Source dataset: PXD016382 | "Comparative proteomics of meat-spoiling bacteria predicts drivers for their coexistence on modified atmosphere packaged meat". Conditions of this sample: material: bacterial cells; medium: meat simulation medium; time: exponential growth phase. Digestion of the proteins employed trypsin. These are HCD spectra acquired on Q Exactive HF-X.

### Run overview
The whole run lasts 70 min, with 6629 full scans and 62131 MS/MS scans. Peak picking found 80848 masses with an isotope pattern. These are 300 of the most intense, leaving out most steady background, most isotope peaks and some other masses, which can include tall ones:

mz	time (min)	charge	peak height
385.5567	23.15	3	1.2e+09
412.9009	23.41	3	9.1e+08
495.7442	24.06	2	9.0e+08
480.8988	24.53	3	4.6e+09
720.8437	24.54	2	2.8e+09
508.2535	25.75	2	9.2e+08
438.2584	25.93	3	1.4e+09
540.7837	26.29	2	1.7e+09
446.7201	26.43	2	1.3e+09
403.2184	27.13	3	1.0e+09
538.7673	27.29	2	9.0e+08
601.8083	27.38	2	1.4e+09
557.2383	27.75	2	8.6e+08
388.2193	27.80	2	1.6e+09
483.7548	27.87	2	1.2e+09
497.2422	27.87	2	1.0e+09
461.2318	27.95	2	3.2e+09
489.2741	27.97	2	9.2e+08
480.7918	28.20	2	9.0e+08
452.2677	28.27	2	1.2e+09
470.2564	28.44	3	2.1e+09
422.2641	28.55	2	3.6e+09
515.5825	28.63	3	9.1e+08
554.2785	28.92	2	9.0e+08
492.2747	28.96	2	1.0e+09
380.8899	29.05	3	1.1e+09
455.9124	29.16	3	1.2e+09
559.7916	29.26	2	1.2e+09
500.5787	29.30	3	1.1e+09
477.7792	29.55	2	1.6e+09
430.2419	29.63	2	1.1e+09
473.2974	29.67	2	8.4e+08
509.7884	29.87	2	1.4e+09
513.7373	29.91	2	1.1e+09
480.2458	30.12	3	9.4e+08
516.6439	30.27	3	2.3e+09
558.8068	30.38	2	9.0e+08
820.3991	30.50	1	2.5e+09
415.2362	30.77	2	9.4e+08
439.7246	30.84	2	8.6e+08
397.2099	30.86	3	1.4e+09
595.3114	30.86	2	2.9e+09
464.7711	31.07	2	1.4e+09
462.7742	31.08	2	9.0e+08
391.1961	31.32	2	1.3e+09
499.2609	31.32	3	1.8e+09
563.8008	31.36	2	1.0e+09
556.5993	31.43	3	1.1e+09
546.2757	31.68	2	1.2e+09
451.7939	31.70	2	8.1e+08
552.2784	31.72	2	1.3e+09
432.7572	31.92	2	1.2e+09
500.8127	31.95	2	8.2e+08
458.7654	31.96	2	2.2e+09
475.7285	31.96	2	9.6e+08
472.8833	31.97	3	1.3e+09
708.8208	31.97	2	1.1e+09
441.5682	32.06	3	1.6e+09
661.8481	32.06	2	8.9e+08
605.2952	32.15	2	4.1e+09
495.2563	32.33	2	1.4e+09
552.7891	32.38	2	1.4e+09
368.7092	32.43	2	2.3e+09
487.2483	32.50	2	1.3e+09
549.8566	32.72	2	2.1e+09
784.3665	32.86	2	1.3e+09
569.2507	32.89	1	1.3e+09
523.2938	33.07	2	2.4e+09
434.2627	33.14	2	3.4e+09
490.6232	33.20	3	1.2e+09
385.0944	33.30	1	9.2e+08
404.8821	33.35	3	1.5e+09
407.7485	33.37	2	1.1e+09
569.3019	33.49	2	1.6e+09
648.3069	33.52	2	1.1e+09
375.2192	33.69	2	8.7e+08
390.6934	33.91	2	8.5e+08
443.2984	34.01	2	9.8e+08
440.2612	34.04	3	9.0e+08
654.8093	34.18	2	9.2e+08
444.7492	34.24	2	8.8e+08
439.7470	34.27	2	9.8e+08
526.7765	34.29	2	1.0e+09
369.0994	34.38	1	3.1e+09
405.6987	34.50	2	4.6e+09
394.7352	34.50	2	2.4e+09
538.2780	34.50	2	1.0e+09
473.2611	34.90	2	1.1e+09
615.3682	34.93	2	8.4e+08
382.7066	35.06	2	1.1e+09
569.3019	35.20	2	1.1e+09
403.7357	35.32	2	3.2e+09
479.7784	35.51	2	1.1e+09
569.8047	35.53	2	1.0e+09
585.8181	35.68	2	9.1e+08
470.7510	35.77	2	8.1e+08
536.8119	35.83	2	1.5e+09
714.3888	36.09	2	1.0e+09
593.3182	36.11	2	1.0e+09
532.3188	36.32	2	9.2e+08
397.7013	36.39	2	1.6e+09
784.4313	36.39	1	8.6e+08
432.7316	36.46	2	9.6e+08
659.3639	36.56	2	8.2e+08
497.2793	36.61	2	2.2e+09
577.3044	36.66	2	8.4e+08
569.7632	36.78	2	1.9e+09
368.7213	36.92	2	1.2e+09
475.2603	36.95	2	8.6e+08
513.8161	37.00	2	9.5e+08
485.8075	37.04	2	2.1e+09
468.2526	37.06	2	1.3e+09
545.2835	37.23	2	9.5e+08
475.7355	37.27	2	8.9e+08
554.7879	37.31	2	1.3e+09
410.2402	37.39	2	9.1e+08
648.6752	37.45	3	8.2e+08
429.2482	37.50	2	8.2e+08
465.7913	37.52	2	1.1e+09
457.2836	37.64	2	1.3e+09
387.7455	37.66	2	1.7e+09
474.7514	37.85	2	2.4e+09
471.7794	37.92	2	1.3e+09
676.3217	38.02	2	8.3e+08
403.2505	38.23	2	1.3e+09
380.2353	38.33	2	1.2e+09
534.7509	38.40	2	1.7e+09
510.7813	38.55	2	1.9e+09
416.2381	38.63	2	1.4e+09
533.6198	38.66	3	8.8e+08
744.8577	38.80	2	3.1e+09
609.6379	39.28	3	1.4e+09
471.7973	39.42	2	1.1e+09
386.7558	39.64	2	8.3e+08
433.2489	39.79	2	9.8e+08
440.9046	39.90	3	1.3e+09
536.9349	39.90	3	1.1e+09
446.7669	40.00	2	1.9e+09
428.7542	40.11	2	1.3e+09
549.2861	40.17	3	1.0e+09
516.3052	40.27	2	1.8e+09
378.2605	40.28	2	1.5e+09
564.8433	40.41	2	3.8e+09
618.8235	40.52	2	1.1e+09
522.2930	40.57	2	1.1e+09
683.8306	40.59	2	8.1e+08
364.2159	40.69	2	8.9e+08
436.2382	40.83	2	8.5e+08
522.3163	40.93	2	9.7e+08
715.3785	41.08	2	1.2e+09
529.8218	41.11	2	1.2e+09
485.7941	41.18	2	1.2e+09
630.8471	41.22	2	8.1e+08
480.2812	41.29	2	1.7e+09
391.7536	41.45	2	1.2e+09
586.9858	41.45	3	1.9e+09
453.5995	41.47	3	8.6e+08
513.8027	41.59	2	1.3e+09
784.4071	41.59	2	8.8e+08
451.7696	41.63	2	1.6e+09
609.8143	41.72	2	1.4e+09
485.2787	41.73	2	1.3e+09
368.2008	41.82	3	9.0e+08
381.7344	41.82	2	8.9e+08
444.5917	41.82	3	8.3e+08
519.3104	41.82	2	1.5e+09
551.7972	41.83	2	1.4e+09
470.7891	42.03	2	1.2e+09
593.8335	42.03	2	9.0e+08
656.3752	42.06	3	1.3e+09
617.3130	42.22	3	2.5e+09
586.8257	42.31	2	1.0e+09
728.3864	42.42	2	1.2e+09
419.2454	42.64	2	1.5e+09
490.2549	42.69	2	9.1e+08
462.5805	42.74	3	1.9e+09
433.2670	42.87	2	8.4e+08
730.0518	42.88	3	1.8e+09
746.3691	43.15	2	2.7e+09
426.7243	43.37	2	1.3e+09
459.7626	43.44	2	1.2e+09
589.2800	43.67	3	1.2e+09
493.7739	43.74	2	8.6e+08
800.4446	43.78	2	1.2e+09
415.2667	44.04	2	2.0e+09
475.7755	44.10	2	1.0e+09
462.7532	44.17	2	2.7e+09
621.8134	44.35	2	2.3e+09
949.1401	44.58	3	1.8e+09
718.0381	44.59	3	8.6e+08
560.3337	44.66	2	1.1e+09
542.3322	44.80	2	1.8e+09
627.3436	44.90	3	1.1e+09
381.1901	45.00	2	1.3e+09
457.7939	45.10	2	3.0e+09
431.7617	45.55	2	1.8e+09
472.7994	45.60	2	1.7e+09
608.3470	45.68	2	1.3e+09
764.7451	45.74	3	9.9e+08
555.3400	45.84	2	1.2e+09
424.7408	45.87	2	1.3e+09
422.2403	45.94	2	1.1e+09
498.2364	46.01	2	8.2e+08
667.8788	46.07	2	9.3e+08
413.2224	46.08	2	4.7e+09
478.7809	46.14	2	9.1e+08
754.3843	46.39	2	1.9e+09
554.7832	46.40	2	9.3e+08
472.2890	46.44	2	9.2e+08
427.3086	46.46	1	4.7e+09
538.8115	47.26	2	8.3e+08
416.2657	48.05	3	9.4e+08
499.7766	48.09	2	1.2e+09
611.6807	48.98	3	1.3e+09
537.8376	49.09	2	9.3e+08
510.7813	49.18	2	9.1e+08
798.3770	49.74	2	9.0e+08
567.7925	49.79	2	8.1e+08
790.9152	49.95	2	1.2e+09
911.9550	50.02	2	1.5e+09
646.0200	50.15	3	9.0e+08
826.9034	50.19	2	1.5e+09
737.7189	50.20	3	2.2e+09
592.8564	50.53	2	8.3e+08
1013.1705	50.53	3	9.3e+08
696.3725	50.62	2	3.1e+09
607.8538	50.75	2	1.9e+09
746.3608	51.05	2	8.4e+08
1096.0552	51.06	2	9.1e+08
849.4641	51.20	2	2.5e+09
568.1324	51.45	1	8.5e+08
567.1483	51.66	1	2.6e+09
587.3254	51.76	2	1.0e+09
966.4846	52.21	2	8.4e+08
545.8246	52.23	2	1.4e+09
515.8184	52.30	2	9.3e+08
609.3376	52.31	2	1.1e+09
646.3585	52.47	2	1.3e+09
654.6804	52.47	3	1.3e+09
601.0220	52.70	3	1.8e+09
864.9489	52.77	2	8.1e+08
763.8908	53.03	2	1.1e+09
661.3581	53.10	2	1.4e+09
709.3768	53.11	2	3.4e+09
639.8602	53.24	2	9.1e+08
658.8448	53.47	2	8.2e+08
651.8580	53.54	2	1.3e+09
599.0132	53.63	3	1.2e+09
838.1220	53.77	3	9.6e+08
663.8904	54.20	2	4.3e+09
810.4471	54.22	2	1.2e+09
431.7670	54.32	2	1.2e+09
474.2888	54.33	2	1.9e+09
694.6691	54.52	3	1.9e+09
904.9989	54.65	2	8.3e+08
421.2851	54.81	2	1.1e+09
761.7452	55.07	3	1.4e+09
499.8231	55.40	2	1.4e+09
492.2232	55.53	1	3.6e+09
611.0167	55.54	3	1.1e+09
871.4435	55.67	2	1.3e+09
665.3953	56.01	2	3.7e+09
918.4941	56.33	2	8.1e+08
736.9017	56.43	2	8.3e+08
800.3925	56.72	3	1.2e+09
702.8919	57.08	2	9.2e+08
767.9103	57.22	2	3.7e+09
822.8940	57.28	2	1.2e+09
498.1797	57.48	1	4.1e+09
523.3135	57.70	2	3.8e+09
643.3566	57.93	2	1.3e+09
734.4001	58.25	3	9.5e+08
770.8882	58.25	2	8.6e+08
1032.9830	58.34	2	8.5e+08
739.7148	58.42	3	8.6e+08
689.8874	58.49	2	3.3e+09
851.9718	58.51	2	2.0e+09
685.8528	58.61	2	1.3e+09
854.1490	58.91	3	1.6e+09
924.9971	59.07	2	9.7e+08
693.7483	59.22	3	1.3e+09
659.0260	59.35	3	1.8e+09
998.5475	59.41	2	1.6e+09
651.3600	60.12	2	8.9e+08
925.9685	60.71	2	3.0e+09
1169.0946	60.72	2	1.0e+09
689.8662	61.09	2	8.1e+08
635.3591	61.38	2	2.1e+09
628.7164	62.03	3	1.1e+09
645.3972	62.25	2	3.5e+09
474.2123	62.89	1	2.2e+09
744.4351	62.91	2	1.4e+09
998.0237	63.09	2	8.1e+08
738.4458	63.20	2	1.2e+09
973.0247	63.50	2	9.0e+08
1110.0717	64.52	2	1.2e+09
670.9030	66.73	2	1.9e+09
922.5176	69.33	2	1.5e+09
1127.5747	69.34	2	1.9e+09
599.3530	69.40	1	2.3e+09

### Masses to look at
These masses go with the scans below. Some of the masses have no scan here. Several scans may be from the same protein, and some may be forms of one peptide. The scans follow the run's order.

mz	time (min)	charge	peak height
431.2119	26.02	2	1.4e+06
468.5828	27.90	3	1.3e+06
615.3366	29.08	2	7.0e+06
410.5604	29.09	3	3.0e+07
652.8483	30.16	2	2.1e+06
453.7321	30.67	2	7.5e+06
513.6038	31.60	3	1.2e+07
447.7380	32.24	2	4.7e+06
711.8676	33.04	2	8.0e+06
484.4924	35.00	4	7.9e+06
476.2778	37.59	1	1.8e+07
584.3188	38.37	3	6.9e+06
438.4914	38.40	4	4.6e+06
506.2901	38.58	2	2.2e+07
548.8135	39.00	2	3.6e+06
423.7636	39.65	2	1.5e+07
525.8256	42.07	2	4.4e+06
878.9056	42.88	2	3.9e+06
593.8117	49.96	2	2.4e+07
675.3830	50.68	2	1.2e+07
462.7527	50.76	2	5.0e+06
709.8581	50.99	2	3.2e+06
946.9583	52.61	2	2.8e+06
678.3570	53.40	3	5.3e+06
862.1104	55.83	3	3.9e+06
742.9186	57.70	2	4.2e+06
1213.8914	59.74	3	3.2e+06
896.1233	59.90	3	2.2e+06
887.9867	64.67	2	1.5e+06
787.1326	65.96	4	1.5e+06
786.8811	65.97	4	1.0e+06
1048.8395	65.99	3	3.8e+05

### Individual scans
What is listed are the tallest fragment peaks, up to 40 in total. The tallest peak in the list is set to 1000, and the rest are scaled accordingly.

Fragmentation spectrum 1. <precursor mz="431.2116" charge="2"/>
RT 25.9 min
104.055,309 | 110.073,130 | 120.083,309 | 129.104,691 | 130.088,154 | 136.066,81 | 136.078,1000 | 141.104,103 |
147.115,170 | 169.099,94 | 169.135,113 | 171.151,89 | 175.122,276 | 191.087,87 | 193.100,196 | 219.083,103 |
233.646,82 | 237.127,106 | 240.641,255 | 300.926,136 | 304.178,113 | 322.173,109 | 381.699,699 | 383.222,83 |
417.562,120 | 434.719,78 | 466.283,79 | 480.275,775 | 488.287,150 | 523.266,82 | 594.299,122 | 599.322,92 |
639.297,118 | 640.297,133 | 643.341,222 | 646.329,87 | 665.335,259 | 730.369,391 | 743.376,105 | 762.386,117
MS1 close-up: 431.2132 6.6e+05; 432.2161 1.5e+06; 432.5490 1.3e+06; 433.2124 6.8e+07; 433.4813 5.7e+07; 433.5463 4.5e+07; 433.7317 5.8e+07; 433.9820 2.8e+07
Top candidate: MSYPHAR
Confidence: very high
Source protein: Uncharacterized protein (RAK27_16200, A0AAW9K6F8)
Peak identities:
104.06: imm(M)
110.07: imm(H)
136.08: imm(Y)
175.12: y1
191.09: a2
219.08: b2
240.64: y4^2
322.17: y5^2
383.22: y3
480.28: y4
643.34: y5
730.37: y6

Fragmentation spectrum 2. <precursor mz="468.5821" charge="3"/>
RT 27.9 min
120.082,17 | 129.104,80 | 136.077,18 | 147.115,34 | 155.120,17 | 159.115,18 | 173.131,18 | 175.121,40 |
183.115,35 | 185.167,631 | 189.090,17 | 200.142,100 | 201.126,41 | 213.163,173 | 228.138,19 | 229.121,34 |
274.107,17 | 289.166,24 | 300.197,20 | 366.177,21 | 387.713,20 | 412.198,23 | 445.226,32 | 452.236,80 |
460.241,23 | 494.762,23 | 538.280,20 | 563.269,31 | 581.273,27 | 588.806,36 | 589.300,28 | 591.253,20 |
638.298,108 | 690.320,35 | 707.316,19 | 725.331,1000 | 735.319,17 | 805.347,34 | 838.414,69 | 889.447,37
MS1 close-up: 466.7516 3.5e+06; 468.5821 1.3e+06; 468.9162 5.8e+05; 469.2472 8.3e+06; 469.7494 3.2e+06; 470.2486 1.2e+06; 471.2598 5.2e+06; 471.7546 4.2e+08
Top candidate: NLTSVN(+0.98)GKVDNNK
Confidence: high
Source protein: GTP diphosphokinase (RAK27_05020, A0AAW9JR63)
Peak identities:
129.10: y1-H2O
147.12: y1
200.14: a2
228.14: b2
387.71: y7^2
445.23: y8^2
494.76: y9^2
538.28: y10^2
588.81: y11^2
589.30: y5
889.45: y8

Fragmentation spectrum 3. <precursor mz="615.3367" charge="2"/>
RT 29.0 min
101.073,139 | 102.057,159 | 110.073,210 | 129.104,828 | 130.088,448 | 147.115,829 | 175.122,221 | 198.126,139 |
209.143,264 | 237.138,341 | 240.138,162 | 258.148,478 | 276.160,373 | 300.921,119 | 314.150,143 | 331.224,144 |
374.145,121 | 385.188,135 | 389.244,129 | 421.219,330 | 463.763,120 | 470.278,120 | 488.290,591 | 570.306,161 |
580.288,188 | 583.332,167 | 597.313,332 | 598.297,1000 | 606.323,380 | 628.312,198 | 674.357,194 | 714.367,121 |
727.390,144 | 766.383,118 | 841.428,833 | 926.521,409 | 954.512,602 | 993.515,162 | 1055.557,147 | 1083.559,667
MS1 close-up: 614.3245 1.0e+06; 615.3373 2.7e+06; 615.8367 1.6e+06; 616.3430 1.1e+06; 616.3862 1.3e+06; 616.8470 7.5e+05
Top candidate: LQDRDVNIEK
Confidence: high
Source protein: GTP diphosphokinase (RAK27_05020, A0AAW9JR63)
Peak identities:
101.07: imm(Q)
102.06: imm(E)
129.10: y1-H2O
130.09: y1-NH3
147.12: y1
258.15: y2-H2O
276.16: y2
389.24: y3
421.22: b7^2
628.31: b5
727.39: b6
841.43: b7
926.52: a8
954.51: b8
1055.56: a9
1083.56: b9

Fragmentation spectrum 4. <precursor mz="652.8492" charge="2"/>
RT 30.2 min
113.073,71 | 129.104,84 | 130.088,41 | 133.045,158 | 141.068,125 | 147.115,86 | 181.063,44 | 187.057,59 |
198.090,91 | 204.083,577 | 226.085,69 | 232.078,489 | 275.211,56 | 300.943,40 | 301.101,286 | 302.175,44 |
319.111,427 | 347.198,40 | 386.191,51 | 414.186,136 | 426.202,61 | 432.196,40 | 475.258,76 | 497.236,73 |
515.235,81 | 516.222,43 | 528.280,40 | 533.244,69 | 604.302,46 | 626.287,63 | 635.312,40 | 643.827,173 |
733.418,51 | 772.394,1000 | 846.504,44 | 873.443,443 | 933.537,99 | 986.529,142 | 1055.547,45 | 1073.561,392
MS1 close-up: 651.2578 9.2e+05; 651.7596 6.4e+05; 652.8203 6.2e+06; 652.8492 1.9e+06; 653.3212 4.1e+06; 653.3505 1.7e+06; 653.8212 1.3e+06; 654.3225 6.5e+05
Top candidate: ENQSLDTIEKK
Confidence: high
Source protein: GTP diphosphokinase (RAK27_05020, A0AAW9JR63)
Peak identities:
129.10: y1-H2O
130.09: y1-NH3
147.12: y1
226.09: b2-H2O
275.21: y2
733.42: y6
846.50: y7
933.54: y8
Likely interfering peptide: C(+57.02)ASLTPAEQAEK (2+), giving b2 232.08, b3 319.11, y3 347.20, b4 432.20, y4 475.26, b5 533.24, y5 604.30, y7 772.39, y8 873.44, y9 986.53, y10 1073.56

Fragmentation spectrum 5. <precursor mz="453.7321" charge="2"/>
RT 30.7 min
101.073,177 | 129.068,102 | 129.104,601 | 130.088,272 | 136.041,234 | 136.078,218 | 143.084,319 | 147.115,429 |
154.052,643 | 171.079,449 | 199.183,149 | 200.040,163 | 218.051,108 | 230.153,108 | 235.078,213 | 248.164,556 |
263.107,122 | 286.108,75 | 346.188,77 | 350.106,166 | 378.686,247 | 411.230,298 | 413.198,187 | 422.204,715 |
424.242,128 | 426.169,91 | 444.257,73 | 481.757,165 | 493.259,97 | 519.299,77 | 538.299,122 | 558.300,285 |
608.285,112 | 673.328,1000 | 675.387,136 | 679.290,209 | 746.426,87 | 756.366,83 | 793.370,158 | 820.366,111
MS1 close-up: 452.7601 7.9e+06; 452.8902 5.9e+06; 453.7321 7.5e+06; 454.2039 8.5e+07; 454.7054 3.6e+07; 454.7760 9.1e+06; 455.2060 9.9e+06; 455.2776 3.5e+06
Top candidate: LGQDFGNR
Confidence: high
Source protein: Tyrosine-protein phosphatase (RAK27_08220, A0AAW9JYR6)
Peak identities:
346.19: y3
493.26: y4
608.29: y5
793.37: y7

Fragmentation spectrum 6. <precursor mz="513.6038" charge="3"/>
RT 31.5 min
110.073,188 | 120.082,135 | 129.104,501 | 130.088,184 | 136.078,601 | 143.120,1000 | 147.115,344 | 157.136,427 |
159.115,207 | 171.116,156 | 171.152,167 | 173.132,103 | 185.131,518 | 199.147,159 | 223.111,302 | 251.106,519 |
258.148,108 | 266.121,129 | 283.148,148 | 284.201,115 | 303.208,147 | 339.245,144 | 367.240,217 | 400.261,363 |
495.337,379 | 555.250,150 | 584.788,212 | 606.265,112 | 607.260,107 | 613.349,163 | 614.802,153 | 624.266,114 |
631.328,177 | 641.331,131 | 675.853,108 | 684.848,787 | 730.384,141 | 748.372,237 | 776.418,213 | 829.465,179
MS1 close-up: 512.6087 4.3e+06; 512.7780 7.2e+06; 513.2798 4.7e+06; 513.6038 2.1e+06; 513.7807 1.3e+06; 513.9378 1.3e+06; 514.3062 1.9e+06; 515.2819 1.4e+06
Top candidate: GISIHREDC(+57.02)PNIK
Confidence: high
Source protein: GTP diphosphokinase (RAK27_05020, A0AAW9JR63)
Peak identities:
110.07: imm(H)
129.10: y1-H2O
130.09: y1-NH3
143.12: a2
147.12: y1
171.12: b2
258.15: b3
584.79: y9^2
631.33: y5
641.33: y10^2
684.85: y11^2
776.42: b7-NH3

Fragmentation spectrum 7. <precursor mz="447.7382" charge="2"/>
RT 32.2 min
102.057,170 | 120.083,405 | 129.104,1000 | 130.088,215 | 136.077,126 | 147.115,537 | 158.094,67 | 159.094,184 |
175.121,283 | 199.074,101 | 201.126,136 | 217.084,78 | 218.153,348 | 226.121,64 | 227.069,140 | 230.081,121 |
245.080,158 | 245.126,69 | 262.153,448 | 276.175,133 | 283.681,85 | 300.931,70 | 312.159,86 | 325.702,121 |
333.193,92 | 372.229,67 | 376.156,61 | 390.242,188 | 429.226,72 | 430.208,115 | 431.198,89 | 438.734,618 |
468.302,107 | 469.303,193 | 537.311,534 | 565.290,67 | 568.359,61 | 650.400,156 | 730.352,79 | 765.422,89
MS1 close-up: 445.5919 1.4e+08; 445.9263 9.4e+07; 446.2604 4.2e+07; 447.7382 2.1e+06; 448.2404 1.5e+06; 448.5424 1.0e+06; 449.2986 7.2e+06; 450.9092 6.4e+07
Top candidate: EDIFKDK
Confidence: very high
Source protein: GTP diphosphokinase (RAK27_05020, A0AAW9JR63)
Peak identities:
102.06: a1
120.08: imm(F)
129.10: y1-H2O
130.09: y1-NH3
147.12: y1
217.08: a2
227.07: b2-H2O
245.08: b2
276.18: internal FK
325.70: y5^2
372.23: y3-H2O
390.24: y3
438.73: precursor-H2O^2
537.31: y4
650.40: y5
730.35: b6-H2O
765.42: y6

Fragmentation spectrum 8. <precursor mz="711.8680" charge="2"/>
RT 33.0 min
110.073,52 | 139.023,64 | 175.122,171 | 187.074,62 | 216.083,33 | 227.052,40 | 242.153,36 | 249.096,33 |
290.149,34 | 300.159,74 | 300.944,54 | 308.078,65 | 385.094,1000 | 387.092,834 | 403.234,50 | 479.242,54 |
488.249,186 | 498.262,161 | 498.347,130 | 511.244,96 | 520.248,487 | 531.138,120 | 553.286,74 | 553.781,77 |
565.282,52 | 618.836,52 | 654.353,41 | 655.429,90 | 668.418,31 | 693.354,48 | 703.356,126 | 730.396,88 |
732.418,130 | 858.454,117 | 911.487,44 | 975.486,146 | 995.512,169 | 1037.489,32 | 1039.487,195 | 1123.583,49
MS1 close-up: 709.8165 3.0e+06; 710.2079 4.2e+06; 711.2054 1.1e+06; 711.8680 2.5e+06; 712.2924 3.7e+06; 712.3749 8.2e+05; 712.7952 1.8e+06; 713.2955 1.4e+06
Top candidate: DALQHQNNVLDR
Confidence: very high
Source protein: Deoxynucleoside kinase (RAK27_08135, A0AAW9JTM2)
Peak identities:
110.07: imm(H)
175.12: y1
187.07: b2
290.15: y2
300.16: b3
403.23: y3
498.26: y8^2
553.29: y9-H2O^2
553.78: y9-NH3^2
565.28: b5
618.84: y10^2
654.35: y11^2
703.36: precursor-NH3^2
730.40: y6
858.45: y7
995.51: y8
1123.58: y9

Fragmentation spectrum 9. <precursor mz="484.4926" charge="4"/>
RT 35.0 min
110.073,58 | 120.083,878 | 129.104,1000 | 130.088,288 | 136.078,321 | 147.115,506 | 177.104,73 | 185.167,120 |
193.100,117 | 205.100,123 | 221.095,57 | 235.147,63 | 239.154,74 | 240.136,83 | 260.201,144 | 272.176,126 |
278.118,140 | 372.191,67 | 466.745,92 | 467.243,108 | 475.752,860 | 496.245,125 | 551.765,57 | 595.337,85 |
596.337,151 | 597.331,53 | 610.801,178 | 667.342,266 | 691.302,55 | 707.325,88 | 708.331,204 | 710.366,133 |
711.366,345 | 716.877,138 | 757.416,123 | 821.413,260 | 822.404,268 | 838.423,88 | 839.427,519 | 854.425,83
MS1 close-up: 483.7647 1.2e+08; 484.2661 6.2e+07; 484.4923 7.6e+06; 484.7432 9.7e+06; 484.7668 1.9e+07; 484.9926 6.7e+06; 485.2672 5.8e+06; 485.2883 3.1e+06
Top candidate: none found

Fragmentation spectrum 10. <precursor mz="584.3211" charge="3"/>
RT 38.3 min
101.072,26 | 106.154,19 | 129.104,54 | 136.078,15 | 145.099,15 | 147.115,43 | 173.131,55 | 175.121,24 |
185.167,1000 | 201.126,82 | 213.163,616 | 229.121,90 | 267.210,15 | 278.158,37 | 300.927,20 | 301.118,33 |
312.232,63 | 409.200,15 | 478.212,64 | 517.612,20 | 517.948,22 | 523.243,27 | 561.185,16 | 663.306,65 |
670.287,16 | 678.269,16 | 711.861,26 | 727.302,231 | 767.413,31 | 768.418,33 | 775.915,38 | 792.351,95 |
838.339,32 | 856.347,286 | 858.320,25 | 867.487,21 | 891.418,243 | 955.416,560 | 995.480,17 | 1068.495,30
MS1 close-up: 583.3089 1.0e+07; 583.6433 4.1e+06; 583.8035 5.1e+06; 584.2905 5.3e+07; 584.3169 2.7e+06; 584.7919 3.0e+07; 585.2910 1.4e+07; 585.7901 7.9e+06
Top candidate: SIKDALQHQNNVLDR
Confidence: low
Source protein: Deoxynucleoside kinase (RAK27_08135, A0AAW9JTM2), if the peptide is right
Peak identities:
101.07: imm(Q)
173.13: a2
175.12: y1
201.13: b2
711.86: y12^2
775.92: y13^2

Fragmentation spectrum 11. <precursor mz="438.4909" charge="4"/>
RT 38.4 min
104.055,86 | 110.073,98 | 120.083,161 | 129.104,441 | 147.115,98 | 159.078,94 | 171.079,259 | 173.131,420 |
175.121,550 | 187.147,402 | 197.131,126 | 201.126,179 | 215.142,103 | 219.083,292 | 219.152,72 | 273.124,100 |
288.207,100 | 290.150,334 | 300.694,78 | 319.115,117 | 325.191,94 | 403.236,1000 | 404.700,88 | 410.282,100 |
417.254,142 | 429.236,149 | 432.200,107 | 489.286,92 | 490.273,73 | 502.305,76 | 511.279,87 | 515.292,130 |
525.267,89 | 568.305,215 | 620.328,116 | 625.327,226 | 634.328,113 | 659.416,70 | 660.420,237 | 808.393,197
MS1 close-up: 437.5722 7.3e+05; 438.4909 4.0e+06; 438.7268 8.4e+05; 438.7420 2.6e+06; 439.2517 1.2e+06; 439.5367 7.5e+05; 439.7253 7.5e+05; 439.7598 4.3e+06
Compared with scan 8, this peptide measures about 328.21 Da heavier. The peaks in common include that scan's y1, y2 and y3. Shifted by that mass: scan 8's b2 to 515.29 (b5 here).
Top candidate: SIKDALQHQNNVLDR
Confidence: very high
Source protein: Deoxynucleoside kinase (RAK27_08135, A0AAW9JTM2)
Peak identities:
110.07: imm(H)
173.13: a2
175.12: y1
201.13: b2
273.12: y2-NH3
290.15: y2
403.24: y3
502.31: y4
511.28: b9^2
515.29: b5
568.31: b10^2
625.33: b11^2

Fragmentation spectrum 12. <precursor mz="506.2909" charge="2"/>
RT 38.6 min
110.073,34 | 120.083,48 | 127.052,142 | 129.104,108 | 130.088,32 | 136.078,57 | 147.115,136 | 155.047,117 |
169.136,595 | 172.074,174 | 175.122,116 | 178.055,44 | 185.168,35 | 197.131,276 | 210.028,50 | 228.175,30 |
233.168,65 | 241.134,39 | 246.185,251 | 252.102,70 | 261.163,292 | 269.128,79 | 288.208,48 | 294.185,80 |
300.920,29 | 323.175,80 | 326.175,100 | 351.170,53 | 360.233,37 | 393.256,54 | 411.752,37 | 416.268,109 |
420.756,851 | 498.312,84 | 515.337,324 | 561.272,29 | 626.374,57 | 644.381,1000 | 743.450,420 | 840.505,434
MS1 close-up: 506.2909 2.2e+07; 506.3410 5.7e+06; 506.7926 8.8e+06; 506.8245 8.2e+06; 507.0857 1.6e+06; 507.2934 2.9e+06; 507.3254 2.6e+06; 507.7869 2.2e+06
Top candidate: GNPVEVQIR
Confidence: very high
Source protein: GTP diphosphokinase (RAK27_05020, A0AAW9JR63)
Peak identities:
155.05: b2-NH3
169.14: internal PV-CO
172.07: b2
175.12: y1
197.13: internal PV
241.13: a3
252.10: b3-NH3
269.13: b3
288.21: y2
326.18: internal PVE
351.17: b4-NH3
411.75: y7-H2O^2
416.27: y3
420.76: y7^2
498.31: y4-NH3
515.34: y4
626.37: y5-H2O
644.38: y5
743.45: y6
840.51: y7

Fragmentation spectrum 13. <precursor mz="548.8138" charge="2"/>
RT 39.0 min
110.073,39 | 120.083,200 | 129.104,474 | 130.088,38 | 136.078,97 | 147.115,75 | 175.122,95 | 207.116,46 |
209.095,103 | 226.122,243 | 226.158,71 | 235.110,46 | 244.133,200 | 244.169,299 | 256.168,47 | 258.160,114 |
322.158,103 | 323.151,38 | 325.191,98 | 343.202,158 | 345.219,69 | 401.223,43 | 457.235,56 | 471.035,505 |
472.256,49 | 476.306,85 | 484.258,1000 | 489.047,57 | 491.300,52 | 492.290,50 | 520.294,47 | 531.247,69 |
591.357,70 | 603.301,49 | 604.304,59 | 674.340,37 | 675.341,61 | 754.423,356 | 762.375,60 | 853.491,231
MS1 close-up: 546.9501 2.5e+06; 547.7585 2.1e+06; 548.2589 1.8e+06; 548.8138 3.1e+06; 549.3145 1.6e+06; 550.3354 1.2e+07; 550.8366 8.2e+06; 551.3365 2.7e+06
Top candidate: DKVYVFTPK
Confidence: very high
Source protein: GTP diphosphokinase (RAK27_05020, A0AAW9JR63)
Peak identities:
120.08: imm(F)
129.10: y1-H2O
130.09: y1-NH3
136.08: imm(Y)
147.12: y1
226.12: b2-H2O
226.16: y2-H2O
244.13: b2
244.17: y2
325.19: b3-H2O
343.20: b3
345.22: y3
491.30: y8^2
492.29: y4
591.36: y5
754.42: y6
853.49: y7

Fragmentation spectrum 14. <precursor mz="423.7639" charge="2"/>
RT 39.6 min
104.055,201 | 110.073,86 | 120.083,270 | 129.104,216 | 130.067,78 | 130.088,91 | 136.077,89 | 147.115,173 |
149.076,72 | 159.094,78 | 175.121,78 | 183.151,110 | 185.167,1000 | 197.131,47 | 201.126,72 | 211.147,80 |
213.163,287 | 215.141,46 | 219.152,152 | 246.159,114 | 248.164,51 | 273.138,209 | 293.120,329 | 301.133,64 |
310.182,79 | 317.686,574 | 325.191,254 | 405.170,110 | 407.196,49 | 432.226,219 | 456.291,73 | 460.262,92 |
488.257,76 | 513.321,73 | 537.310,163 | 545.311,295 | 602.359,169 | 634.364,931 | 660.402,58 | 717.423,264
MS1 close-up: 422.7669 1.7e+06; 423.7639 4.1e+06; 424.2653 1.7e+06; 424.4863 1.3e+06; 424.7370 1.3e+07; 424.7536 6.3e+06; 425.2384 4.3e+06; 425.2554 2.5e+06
Top candidate: IVPLNYK
Confidence: low
Source protein: GTP diphosphokinase (RAK27_05020, A0AAW9JR63), if the peptide is right
Peak identities:
129.10: y1-H2O
130.09: y1-NH3
136.08: imm(Y)
147.12: y1
183.15: internal PL-CO
185.17: a2
197.13: internal VP
211.15: internal PL
213.16: b2
310.18: y2
317.69: y5^2
325.19: internal PLN
407.20: y3-NH3
488.26: internal PLNY
537.31: y4
634.36: y5

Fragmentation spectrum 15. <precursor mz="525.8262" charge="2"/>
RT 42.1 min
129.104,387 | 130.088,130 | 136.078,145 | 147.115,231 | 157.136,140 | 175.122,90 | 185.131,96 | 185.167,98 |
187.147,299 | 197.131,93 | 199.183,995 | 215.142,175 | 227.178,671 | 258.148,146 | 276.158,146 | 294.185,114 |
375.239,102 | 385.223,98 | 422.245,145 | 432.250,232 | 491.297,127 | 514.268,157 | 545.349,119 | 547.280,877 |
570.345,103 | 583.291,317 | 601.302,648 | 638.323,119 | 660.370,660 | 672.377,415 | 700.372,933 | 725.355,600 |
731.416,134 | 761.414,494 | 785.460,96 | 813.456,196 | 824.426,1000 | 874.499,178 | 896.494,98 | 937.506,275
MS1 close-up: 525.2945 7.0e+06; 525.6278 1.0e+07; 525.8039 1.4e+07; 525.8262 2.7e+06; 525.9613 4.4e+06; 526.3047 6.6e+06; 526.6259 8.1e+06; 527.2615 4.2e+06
Top candidate: ALAAHVDILK
Confidence: low
Source protein: Uncharacterized protein (RAK27_16200, A0AAW9K6F8), if the peptide is right
Peak identities:
130.09: y1-NH3
147.12: y1
157.14: a2
185.13: b2
570.35: y5-NH3

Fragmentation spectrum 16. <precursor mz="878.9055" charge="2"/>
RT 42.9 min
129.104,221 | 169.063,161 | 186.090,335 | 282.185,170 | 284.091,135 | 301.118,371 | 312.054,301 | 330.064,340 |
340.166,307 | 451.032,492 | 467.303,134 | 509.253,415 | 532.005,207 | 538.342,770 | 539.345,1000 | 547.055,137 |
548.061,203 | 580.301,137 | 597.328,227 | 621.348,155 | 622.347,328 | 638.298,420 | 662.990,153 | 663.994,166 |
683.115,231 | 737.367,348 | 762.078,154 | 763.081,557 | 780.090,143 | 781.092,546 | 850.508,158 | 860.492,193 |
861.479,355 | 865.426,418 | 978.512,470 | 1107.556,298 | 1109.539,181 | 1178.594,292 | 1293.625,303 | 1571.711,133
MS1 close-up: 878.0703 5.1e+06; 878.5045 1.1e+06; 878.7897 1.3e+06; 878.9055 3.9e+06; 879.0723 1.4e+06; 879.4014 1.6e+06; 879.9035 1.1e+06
Top candidate: GQDYDAELQVEGYNR
Confidence: very high
Source protein: GTP diphosphokinase (RAK27_05020, A0AAW9JR63)
Peak identities:
169.06: b2-NH3
186.09: b2
284.09: b3-NH3
301.12: b3
509.25: y4
638.30: y5
737.37: y6
865.43: y7
978.51: y8
1107.56: y9
1178.59: y10
1293.63: y11
1571.71: y13

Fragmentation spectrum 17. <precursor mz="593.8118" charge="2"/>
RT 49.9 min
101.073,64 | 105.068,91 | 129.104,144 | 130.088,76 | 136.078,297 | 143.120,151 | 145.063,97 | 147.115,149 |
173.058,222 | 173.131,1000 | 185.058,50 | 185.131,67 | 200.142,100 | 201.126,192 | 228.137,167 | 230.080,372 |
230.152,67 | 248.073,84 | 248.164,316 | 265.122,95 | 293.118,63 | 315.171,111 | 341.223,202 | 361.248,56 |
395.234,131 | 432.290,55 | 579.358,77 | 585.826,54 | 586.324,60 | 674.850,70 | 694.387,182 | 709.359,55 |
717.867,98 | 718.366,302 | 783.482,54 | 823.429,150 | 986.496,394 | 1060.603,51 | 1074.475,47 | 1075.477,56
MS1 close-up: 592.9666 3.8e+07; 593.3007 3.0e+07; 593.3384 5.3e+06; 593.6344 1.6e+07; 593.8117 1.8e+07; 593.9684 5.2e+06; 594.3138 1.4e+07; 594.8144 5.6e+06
Top candidate: SIYEDALFTK
Confidence: very high
Source protein: Deoxynucleoside kinase (RAK27_08135, A0AAW9JTM2)
Peak identities:
129.10: y1-H2O
130.09: y1-NH3
136.08: imm(Y)
147.12: y1
173.13: a2
185.13: internal AL
201.13: b2
230.15: y2-H2O
248.16: y2
265.12: internal YE-CO
293.12: internal YE
395.23: y3
579.36: y5
694.39: y6
823.43: y7
986.50: y8
Likely interfering peptide: DGGLSC(+57.02)QFEHTLAITK (3+), giving b2 173.06, b3 230.08, y3 361.25, y4 432.29, y7 783.48

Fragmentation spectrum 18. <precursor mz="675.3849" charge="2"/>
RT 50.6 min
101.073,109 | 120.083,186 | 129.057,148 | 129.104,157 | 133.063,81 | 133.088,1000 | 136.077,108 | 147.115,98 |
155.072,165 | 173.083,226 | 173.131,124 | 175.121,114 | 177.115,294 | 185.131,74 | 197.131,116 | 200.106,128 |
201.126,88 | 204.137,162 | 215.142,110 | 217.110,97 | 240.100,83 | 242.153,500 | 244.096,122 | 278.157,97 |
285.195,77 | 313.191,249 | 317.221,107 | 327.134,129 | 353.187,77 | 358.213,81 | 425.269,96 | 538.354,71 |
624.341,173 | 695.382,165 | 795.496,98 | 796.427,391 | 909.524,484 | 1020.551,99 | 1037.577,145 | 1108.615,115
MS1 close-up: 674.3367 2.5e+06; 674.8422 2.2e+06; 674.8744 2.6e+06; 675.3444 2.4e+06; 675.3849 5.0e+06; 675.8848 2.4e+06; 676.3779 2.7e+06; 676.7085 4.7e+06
Top candidate: GALAQLTAGSYLGK
Confidence: very high
Source protein: Tyrosine-protein phosphatase (RAK27_08220, A0AAW9JYR6)
Peak identities:
101.07: a2
129.10: y1-H2O
136.08: imm(Y)
147.12: y1
204.14: y2
242.15: b3
285.20: a4
313.19: b4
317.22: y3
624.34: y6
695.38: y7
796.43: y8
909.52: y9
1020.55: y10-NH3
1037.58: y10
1108.62: y11

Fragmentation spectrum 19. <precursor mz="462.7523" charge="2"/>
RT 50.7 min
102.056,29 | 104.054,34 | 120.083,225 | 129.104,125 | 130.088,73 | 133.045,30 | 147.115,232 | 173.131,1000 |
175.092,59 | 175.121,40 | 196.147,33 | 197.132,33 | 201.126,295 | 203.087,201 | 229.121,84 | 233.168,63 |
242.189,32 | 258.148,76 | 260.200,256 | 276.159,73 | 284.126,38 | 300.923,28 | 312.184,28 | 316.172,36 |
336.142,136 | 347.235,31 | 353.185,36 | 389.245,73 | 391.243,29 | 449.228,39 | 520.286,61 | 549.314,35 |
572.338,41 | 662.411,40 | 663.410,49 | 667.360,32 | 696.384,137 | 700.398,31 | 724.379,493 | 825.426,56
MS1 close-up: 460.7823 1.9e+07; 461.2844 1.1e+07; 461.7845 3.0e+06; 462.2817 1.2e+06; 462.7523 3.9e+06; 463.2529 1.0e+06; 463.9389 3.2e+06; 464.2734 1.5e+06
Top candidate: SLGFMLEK
Confidence: high
Source protein: Uncharacterized protein (RAK27_16200, A0AAW9K6F8)
Peak identities:
102.06: imm(E)
104.05: imm(M)
120.08: imm(F)
129.10: y1-H2O
130.09: y1-NH3
147.12: y1
173.13: a2
201.13: b2
258.15: b3
276.16: y2
336.14: internal GFM
389.25: y3
449.23: internal LGFM
520.29: y4
667.36: y5
724.38: y6

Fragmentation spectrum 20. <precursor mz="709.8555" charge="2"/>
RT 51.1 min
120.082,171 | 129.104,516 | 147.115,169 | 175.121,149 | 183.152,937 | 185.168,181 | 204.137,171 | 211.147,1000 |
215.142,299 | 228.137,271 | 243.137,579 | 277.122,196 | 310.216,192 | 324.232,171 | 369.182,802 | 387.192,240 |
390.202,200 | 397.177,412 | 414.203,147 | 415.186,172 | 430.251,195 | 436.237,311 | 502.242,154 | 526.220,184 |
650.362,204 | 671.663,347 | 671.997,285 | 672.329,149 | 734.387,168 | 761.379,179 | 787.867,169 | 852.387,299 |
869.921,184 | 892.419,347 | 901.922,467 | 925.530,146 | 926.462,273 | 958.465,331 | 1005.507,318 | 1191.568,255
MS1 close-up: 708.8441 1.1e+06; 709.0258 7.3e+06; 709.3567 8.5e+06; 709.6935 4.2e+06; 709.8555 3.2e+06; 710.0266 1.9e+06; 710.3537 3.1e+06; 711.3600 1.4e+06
Top candidate: INGELMEEIADGK
Confidence: very high
Source protein: Tyrosine-protein phosphatase (RAK27_08220, A0AAW9JYR6)
Peak identities:
129.10: y1-H2O
147.12: y1
204.14: y2
228.14: b2
390.20: y4
397.18: b4-NH3
414.20: b4
761.38: y7
892.42: y8
1005.51: y9
1191.57: y11

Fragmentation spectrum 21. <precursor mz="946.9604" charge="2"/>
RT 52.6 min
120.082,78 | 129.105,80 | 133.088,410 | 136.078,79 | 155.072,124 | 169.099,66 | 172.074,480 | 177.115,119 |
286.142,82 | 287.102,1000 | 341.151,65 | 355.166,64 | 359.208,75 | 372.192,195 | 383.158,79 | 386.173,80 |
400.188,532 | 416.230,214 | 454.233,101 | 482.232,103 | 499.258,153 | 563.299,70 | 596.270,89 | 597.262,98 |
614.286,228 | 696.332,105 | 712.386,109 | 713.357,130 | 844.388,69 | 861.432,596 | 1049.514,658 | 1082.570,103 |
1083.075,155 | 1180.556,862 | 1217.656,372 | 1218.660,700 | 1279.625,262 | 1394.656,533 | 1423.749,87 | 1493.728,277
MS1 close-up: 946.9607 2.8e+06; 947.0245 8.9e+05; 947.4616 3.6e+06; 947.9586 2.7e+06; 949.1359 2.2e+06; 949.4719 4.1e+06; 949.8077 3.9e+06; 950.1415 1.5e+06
Top candidate: NGDIVDVMTSPNSFGPSR
Confidence: very high
Source protein: GTP diphosphokinase (RAK27_05020, A0AAW9JR63)
Peak identities:
120.08: imm(F)
172.07: b2
286.14: internal GDI
287.10: b3
359.21: y3
372.19: a4
383.16: b4-NH3
386.17: internal SPNS
400.19: b4
416.23: y4
482.23: b5-NH3
499.26: b5
563.30: y5
596.27: b6-H2O
597.26: b6-NH3
614.29: b6
696.33: b7-NH3
713.36: b7
861.43: y8
1049.51: y10
1180.56: y11
1279.63: y12
1394.66: y13
1493.73: y14

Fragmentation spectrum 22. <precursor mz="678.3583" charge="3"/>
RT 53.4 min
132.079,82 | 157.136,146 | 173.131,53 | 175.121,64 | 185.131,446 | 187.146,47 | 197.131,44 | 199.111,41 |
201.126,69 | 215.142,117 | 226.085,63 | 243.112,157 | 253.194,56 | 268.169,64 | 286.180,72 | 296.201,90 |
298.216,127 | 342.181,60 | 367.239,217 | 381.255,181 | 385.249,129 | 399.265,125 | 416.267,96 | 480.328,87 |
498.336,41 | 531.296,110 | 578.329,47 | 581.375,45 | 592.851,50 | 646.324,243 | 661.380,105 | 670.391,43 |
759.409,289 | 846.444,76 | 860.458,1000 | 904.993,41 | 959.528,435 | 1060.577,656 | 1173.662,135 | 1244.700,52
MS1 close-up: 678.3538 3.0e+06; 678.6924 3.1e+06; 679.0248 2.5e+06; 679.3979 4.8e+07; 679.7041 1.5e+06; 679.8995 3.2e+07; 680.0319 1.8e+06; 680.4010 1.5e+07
Top candidate: NQVFMDNPNALKPFIER
Confidence: high
Source protein: Tyrosine-protein phosphatase (RAK27_08220, A0AAW9JYR6)
Peak identities:
175.12: y1
226.09: b2-NH3
243.11: b2
342.18: b3
592.85: y10^2
661.38: y5
846.44: y14^2

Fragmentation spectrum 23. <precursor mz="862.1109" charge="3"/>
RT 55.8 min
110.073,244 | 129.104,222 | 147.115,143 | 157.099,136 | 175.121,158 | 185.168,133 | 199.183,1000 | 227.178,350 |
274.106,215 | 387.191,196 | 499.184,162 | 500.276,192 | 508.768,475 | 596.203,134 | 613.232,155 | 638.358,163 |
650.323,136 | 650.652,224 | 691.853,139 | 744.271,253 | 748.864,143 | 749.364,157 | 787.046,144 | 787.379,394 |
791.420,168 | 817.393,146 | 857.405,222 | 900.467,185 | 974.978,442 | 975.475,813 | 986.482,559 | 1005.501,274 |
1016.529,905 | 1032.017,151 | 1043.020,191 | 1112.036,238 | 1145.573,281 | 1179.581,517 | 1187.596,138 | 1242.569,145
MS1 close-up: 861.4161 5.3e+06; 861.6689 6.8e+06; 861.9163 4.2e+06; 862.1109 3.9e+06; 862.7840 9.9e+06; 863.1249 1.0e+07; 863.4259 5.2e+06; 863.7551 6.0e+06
Top candidate: LISDALGSEAFYESVDDNRILEK
Confidence: low
Source protein: Deoxynucleoside kinase (RAK27_08135, A0AAW9JTM2), if the peptide is right
Peak identities:
129.10: y1-H2O
147.12: y1
199.18: a2
227.18: b2
274.11: internal SDA
387.19: internal ISDA
500.28: b5
986.48: y17^2
1043.02: y18^2
1179.58: y21^2

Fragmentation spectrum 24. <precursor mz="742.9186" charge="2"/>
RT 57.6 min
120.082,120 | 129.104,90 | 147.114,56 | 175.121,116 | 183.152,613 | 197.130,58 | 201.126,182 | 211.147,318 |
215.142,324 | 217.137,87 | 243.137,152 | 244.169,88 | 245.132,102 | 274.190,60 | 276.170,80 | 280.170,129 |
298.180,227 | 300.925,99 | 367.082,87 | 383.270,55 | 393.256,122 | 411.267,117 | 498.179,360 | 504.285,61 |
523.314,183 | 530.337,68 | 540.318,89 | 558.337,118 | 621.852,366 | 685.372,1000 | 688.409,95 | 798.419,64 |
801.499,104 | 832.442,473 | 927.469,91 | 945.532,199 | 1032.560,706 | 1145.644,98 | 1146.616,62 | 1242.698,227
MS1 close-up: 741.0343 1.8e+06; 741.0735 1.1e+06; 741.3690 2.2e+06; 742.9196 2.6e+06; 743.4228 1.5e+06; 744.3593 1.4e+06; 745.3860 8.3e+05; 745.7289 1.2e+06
Top candidate: EIPISLFPGQEVR
Confidence: very high
Source protein: Tyrosine-protein phosphatase (RAK27_08220, A0AAW9JYR6)
Peak identities:
120.08: imm(F)
175.12: y1
183.15: internal IP-CO
201.13: internal IS
211.15: internal IP
215.14: a2
217.14: internal FP-CO
243.14: b2
245.13: internal FP
274.19: y2
280.17: internal PIS-H2O
298.18: internal PIS
411.27: internal IPIS
558.34: internal PISLF
621.85: y11^2
685.37: y6
832.44: y7
945.53: y8
1032.56: y9
1145.64: y10
1242.70: y11

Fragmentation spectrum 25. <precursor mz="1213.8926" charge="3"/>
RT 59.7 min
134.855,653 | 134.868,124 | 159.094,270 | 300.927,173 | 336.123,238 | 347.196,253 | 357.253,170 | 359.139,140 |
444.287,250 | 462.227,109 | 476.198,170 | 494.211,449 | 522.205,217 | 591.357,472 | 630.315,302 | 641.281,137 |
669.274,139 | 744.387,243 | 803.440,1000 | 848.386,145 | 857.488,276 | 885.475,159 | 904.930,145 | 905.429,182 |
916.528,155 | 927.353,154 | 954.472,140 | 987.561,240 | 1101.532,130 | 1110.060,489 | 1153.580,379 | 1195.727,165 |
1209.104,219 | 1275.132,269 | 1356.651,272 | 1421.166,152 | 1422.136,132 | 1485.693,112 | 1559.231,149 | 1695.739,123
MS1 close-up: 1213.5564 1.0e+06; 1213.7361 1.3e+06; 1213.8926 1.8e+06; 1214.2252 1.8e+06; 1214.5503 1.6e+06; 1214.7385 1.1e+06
Top candidate: YDGWFEEYDQSPTLVIDIDNHDLENPADAEK at M+1
Confidence: high
Source protein: Deoxynucleoside kinase (RAK27_08135, A0AAW9JTM2)
Peak identities:
159.09: imm(W)
336.12: b3
347.20: y3
359.14: internal DGW
462.23: y4
494.21: a4
522.21: b4
630.32: y6
641.28: a5
669.27: b5
848.39: y15^2
904.93: y16^2
905.43: y16^2+i
927.35: b7
954.47: y17^2
1110.06: y20^2
1153.58: y21^2
1356.65: y24^2
1421.17: y25^2
1485.69: y26^2
1559.23: y27^2

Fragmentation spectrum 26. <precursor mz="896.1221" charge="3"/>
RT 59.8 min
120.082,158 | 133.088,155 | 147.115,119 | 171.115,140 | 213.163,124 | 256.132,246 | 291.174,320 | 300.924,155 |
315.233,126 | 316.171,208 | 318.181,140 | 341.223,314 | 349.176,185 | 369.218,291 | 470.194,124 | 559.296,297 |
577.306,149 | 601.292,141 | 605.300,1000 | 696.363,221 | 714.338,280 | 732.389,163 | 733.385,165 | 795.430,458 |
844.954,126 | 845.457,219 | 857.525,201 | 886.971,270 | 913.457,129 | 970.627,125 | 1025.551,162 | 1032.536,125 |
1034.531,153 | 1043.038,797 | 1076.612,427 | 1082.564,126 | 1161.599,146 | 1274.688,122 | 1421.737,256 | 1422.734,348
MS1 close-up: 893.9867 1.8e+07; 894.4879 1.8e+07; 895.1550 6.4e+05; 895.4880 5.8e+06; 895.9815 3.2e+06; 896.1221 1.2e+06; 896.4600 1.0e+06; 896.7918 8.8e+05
Top candidate: GDVSELPSGAGPLDFAFNIHTEIGNK at M+1
Confidence: low
Source protein: GTP diphosphokinase (RAK27_05020, A0AAW9JR63), if the peptide is right
Peak identities:
120.08: imm(F)
147.12: y1
318.18: y3
470.19: b5-H2O
601.29: b6
886.97: y16^2
1025.55: y9
1034.53: y20-NH3^2
1043.04: y20^2

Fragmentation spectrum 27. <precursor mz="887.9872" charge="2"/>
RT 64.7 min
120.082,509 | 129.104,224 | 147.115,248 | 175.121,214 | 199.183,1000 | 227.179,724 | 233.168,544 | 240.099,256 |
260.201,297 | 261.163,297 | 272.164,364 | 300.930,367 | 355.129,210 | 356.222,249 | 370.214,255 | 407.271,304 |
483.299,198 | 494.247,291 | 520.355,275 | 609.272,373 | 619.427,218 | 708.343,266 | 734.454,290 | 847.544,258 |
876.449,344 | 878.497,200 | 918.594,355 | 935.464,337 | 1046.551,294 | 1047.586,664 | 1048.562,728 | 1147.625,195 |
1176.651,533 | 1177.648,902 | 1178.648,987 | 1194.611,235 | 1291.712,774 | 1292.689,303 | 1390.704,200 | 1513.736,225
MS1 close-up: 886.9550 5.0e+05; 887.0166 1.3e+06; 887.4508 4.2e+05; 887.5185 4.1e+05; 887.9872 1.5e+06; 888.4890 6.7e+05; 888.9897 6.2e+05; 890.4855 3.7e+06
Top candidate: TGLLNEVLQVVN(+0.98)SMTR
Confidence: very high
Source protein: GTP diphosphokinase (RAK27_05020, A0AAW9JR63)
Peak identities:
175.12: y1
272.16: b3
494.25: y4
609.27: y5
708.34: y6
935.46: y8
1048.56: y9
1147.63: y10
1390.70: y12

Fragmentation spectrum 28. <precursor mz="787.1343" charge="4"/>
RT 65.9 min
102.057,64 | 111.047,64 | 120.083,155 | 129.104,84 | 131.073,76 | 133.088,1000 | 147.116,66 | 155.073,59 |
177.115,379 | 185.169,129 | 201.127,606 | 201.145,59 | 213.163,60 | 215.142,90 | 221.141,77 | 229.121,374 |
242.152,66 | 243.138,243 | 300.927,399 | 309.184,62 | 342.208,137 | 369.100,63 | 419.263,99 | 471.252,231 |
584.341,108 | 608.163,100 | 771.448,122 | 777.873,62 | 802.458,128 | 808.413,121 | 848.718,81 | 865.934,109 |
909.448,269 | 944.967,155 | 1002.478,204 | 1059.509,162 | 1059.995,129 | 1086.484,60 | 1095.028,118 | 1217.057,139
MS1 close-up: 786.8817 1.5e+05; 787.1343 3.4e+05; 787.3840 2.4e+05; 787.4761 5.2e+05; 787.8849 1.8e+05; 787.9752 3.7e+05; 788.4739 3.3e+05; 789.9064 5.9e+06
Top candidate: DIIELQDEANDASDFMESVKEDIFKDK at M+1
Confidence: high
Source protein: GTP diphosphokinase (RAK27_05020, A0AAW9JR63)
Peak identities:
102.06: imm(E)
120.08: imm(F)
129.10: y1-H2O
147.12: y1
201.13: a2
215.14: internal IE-CO
229.12: b2
242.15: internal LQ
243.14: internal IE
342.21: b3
471.25: b4
584.34: b5
808.41: y13^2
865.93: y14^2
909.45: y15^2
944.97: y16^2
1002.48: y17^2
1059.51: y18^2
1095.03: y19^2
1217.06: y21^2

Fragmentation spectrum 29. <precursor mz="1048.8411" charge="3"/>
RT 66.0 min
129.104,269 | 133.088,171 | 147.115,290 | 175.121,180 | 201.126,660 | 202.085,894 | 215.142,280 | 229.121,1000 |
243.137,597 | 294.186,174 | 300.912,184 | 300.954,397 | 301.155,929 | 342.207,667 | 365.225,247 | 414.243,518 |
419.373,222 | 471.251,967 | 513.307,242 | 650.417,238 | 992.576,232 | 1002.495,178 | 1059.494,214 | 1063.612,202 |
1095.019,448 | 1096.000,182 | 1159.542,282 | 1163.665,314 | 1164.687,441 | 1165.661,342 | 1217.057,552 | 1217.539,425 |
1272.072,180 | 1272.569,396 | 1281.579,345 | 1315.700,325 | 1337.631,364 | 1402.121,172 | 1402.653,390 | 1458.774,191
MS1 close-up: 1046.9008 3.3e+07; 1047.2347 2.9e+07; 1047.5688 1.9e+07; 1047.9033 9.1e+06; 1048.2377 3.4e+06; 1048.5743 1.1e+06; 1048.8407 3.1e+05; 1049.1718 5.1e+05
Top candidate: DIIELQDEANDASDFMESVKEDIFKDK
Confidence: high
Source protein: GTP diphosphokinase (RAK27_05020, A0AAW9JR63)
Peak identities:
129.10: y1-H2O
147.12: y1
201.13: a2
215.14: internal IE-CO
229.12: b2
243.14: internal IE
342.21: b3
471.25: b4
1059.49: y18^2
1095.02: y19^2
1159.54: y20^2
1217.06: y21^2
1272.07: y22-H2O^2
1272.57: y22-NH3^2
1337.63: y23^2

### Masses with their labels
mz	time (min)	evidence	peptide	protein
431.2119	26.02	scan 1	MSYPHAR	Uncharacterized protein (A0AAW9K6F8)
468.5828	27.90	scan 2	NLTSVN(+0.98)GKVDNNK	GTP diphosphokinase (A0AAW9JR63)
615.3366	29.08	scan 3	LQDRDVNIEK	GTP diphosphokinase (A0AAW9JR63)
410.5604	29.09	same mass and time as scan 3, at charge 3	LQDRDVNIEK	GTP diphosphokinase (A0AAW9JR63)
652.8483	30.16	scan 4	ENQSLDTIEKK	GTP diphosphokinase (A0AAW9JR63)
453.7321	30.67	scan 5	LGQDFGNR	Tyrosine-protein phosphatase (A0AAW9JYR6)
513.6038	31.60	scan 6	GISIHREDC(+57.02)PNIK	GTP diphosphokinase (A0AAW9JR63)
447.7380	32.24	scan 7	EDIFKDK	GTP diphosphokinase (A0AAW9JR63)
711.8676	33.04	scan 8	DALQHQNNVLDR	Deoxynucleoside kinase (A0AAW9JTM2)
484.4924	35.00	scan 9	unknown	-
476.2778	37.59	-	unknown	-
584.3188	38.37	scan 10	SIKDALQHQNNVLDR (uncertain)	Deoxynucleoside kinase (A0AAW9JTM2), if the peptide is right
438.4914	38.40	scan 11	SIKDALQHQNNVLDR	Deoxynucleoside kinase (A0AAW9JTM2)
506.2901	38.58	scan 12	GNPVEVQIR	GTP diphosphokinase (A0AAW9JR63)
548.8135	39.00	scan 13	DKVYVFTPK	GTP diphosphokinase (A0AAW9JR63)
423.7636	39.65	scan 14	IVPLNYK (uncertain)	GTP diphosphokinase (A0AAW9JR63), if the peptide is right
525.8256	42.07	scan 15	ALAAHVDILK (uncertain)	Uncharacterized protein (A0AAW9K6F8), if the peptide is right
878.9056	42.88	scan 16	GQDYDAELQVEGYNR	GTP diphosphokinase (A0AAW9JR63)
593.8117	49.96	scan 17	SIYEDALFTK	Deoxynucleoside kinase (A0AAW9JTM2)
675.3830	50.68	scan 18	GALAQLTAGSYLGK	Tyrosine-protein phosphatase (A0AAW9JYR6)
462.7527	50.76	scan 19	SLGFMLEK	Uncharacterized protein (A0AAW9K6F8)
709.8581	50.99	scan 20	INGELMEEIADGK	Tyrosine-protein phosphatase (A0AAW9JYR6)
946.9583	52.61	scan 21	NGDIVDVMTSPNSFGPSR	GTP diphosphokinase (A0AAW9JR63)
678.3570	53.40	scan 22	NQVFMDNPNALKPFIER	Tyrosine-protein phosphatase (A0AAW9JYR6)
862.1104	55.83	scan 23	LISDALGSEAFYESVDDNRILEK (uncertain)	Deoxynucleoside kinase (A0AAW9JTM2), if the peptide is right
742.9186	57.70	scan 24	EIPISLFPGQEVR	Tyrosine-protein phosphatase (A0AAW9JYR6)
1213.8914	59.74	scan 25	YDGWFEEYDQSPTLVIDIDNHDLENPADAEK at M+1	Deoxynucleoside kinase (A0AAW9JTM2)
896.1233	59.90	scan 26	GDVSELPSGAGPLDFAFNIHTEIGNK at M+1 (uncertain)	GTP diphosphokinase (A0AAW9JR63), if the peptide is right
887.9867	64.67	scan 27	TGLLNEVLQVVN(+0.98)SMTR	GTP diphosphokinase (A0AAW9JR63)
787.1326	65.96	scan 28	DIIELQDEANDASDFMESVKEDIFKDK at M+1	GTP diphosphokinase (A0AAW9JR63)
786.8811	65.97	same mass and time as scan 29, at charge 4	DIIELQDEANDASDFMESVKEDIFKDK	GTP diphosphokinase (A0AAW9JR63)
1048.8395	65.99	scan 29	DIIELQDEANDASDFMESVKEDIFKDK	GTP diphosphokinase (A0AAW9JR63)

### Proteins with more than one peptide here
- Scans 1 and 19: 2 peptides of Uncharacterized protein (RAK27_16200, A0AAW9K6F8). These scans cover residues 48-55 and 88-94 of its 137 residues. Scan 15 may belong here too.
- Scans 2, 3, 4, 6, 7, 12, 13, 16, 21, 27, 28 and 29: 11 peptides of GTP diphosphokinase (RAK27_05020, A0AAW9JR63). These scans cover residues 320-328, 368-401, 446-463, 484-493, 564-574, 623-635 and 656-699 of its 736 residues. Scans 14 and 26 may belong here too.
- Scans 5, 18, 20, 22 and 24: 5 peptides of Tyrosine-protein phosphatase (RAK27_08220, A0AAW9JYR6). These scans cover residues 70-95, 141-171 and 213-220 of its 255 residues.
- Scans 8, 11, 17 and 25: 4 peptides of Deoxynucleoside kinase (RAK27_08135, A0AAW9JTM2). These scans cover residues 70-94 and 173-203 of its 216 residues. Scans 10 and 23 may belong here too.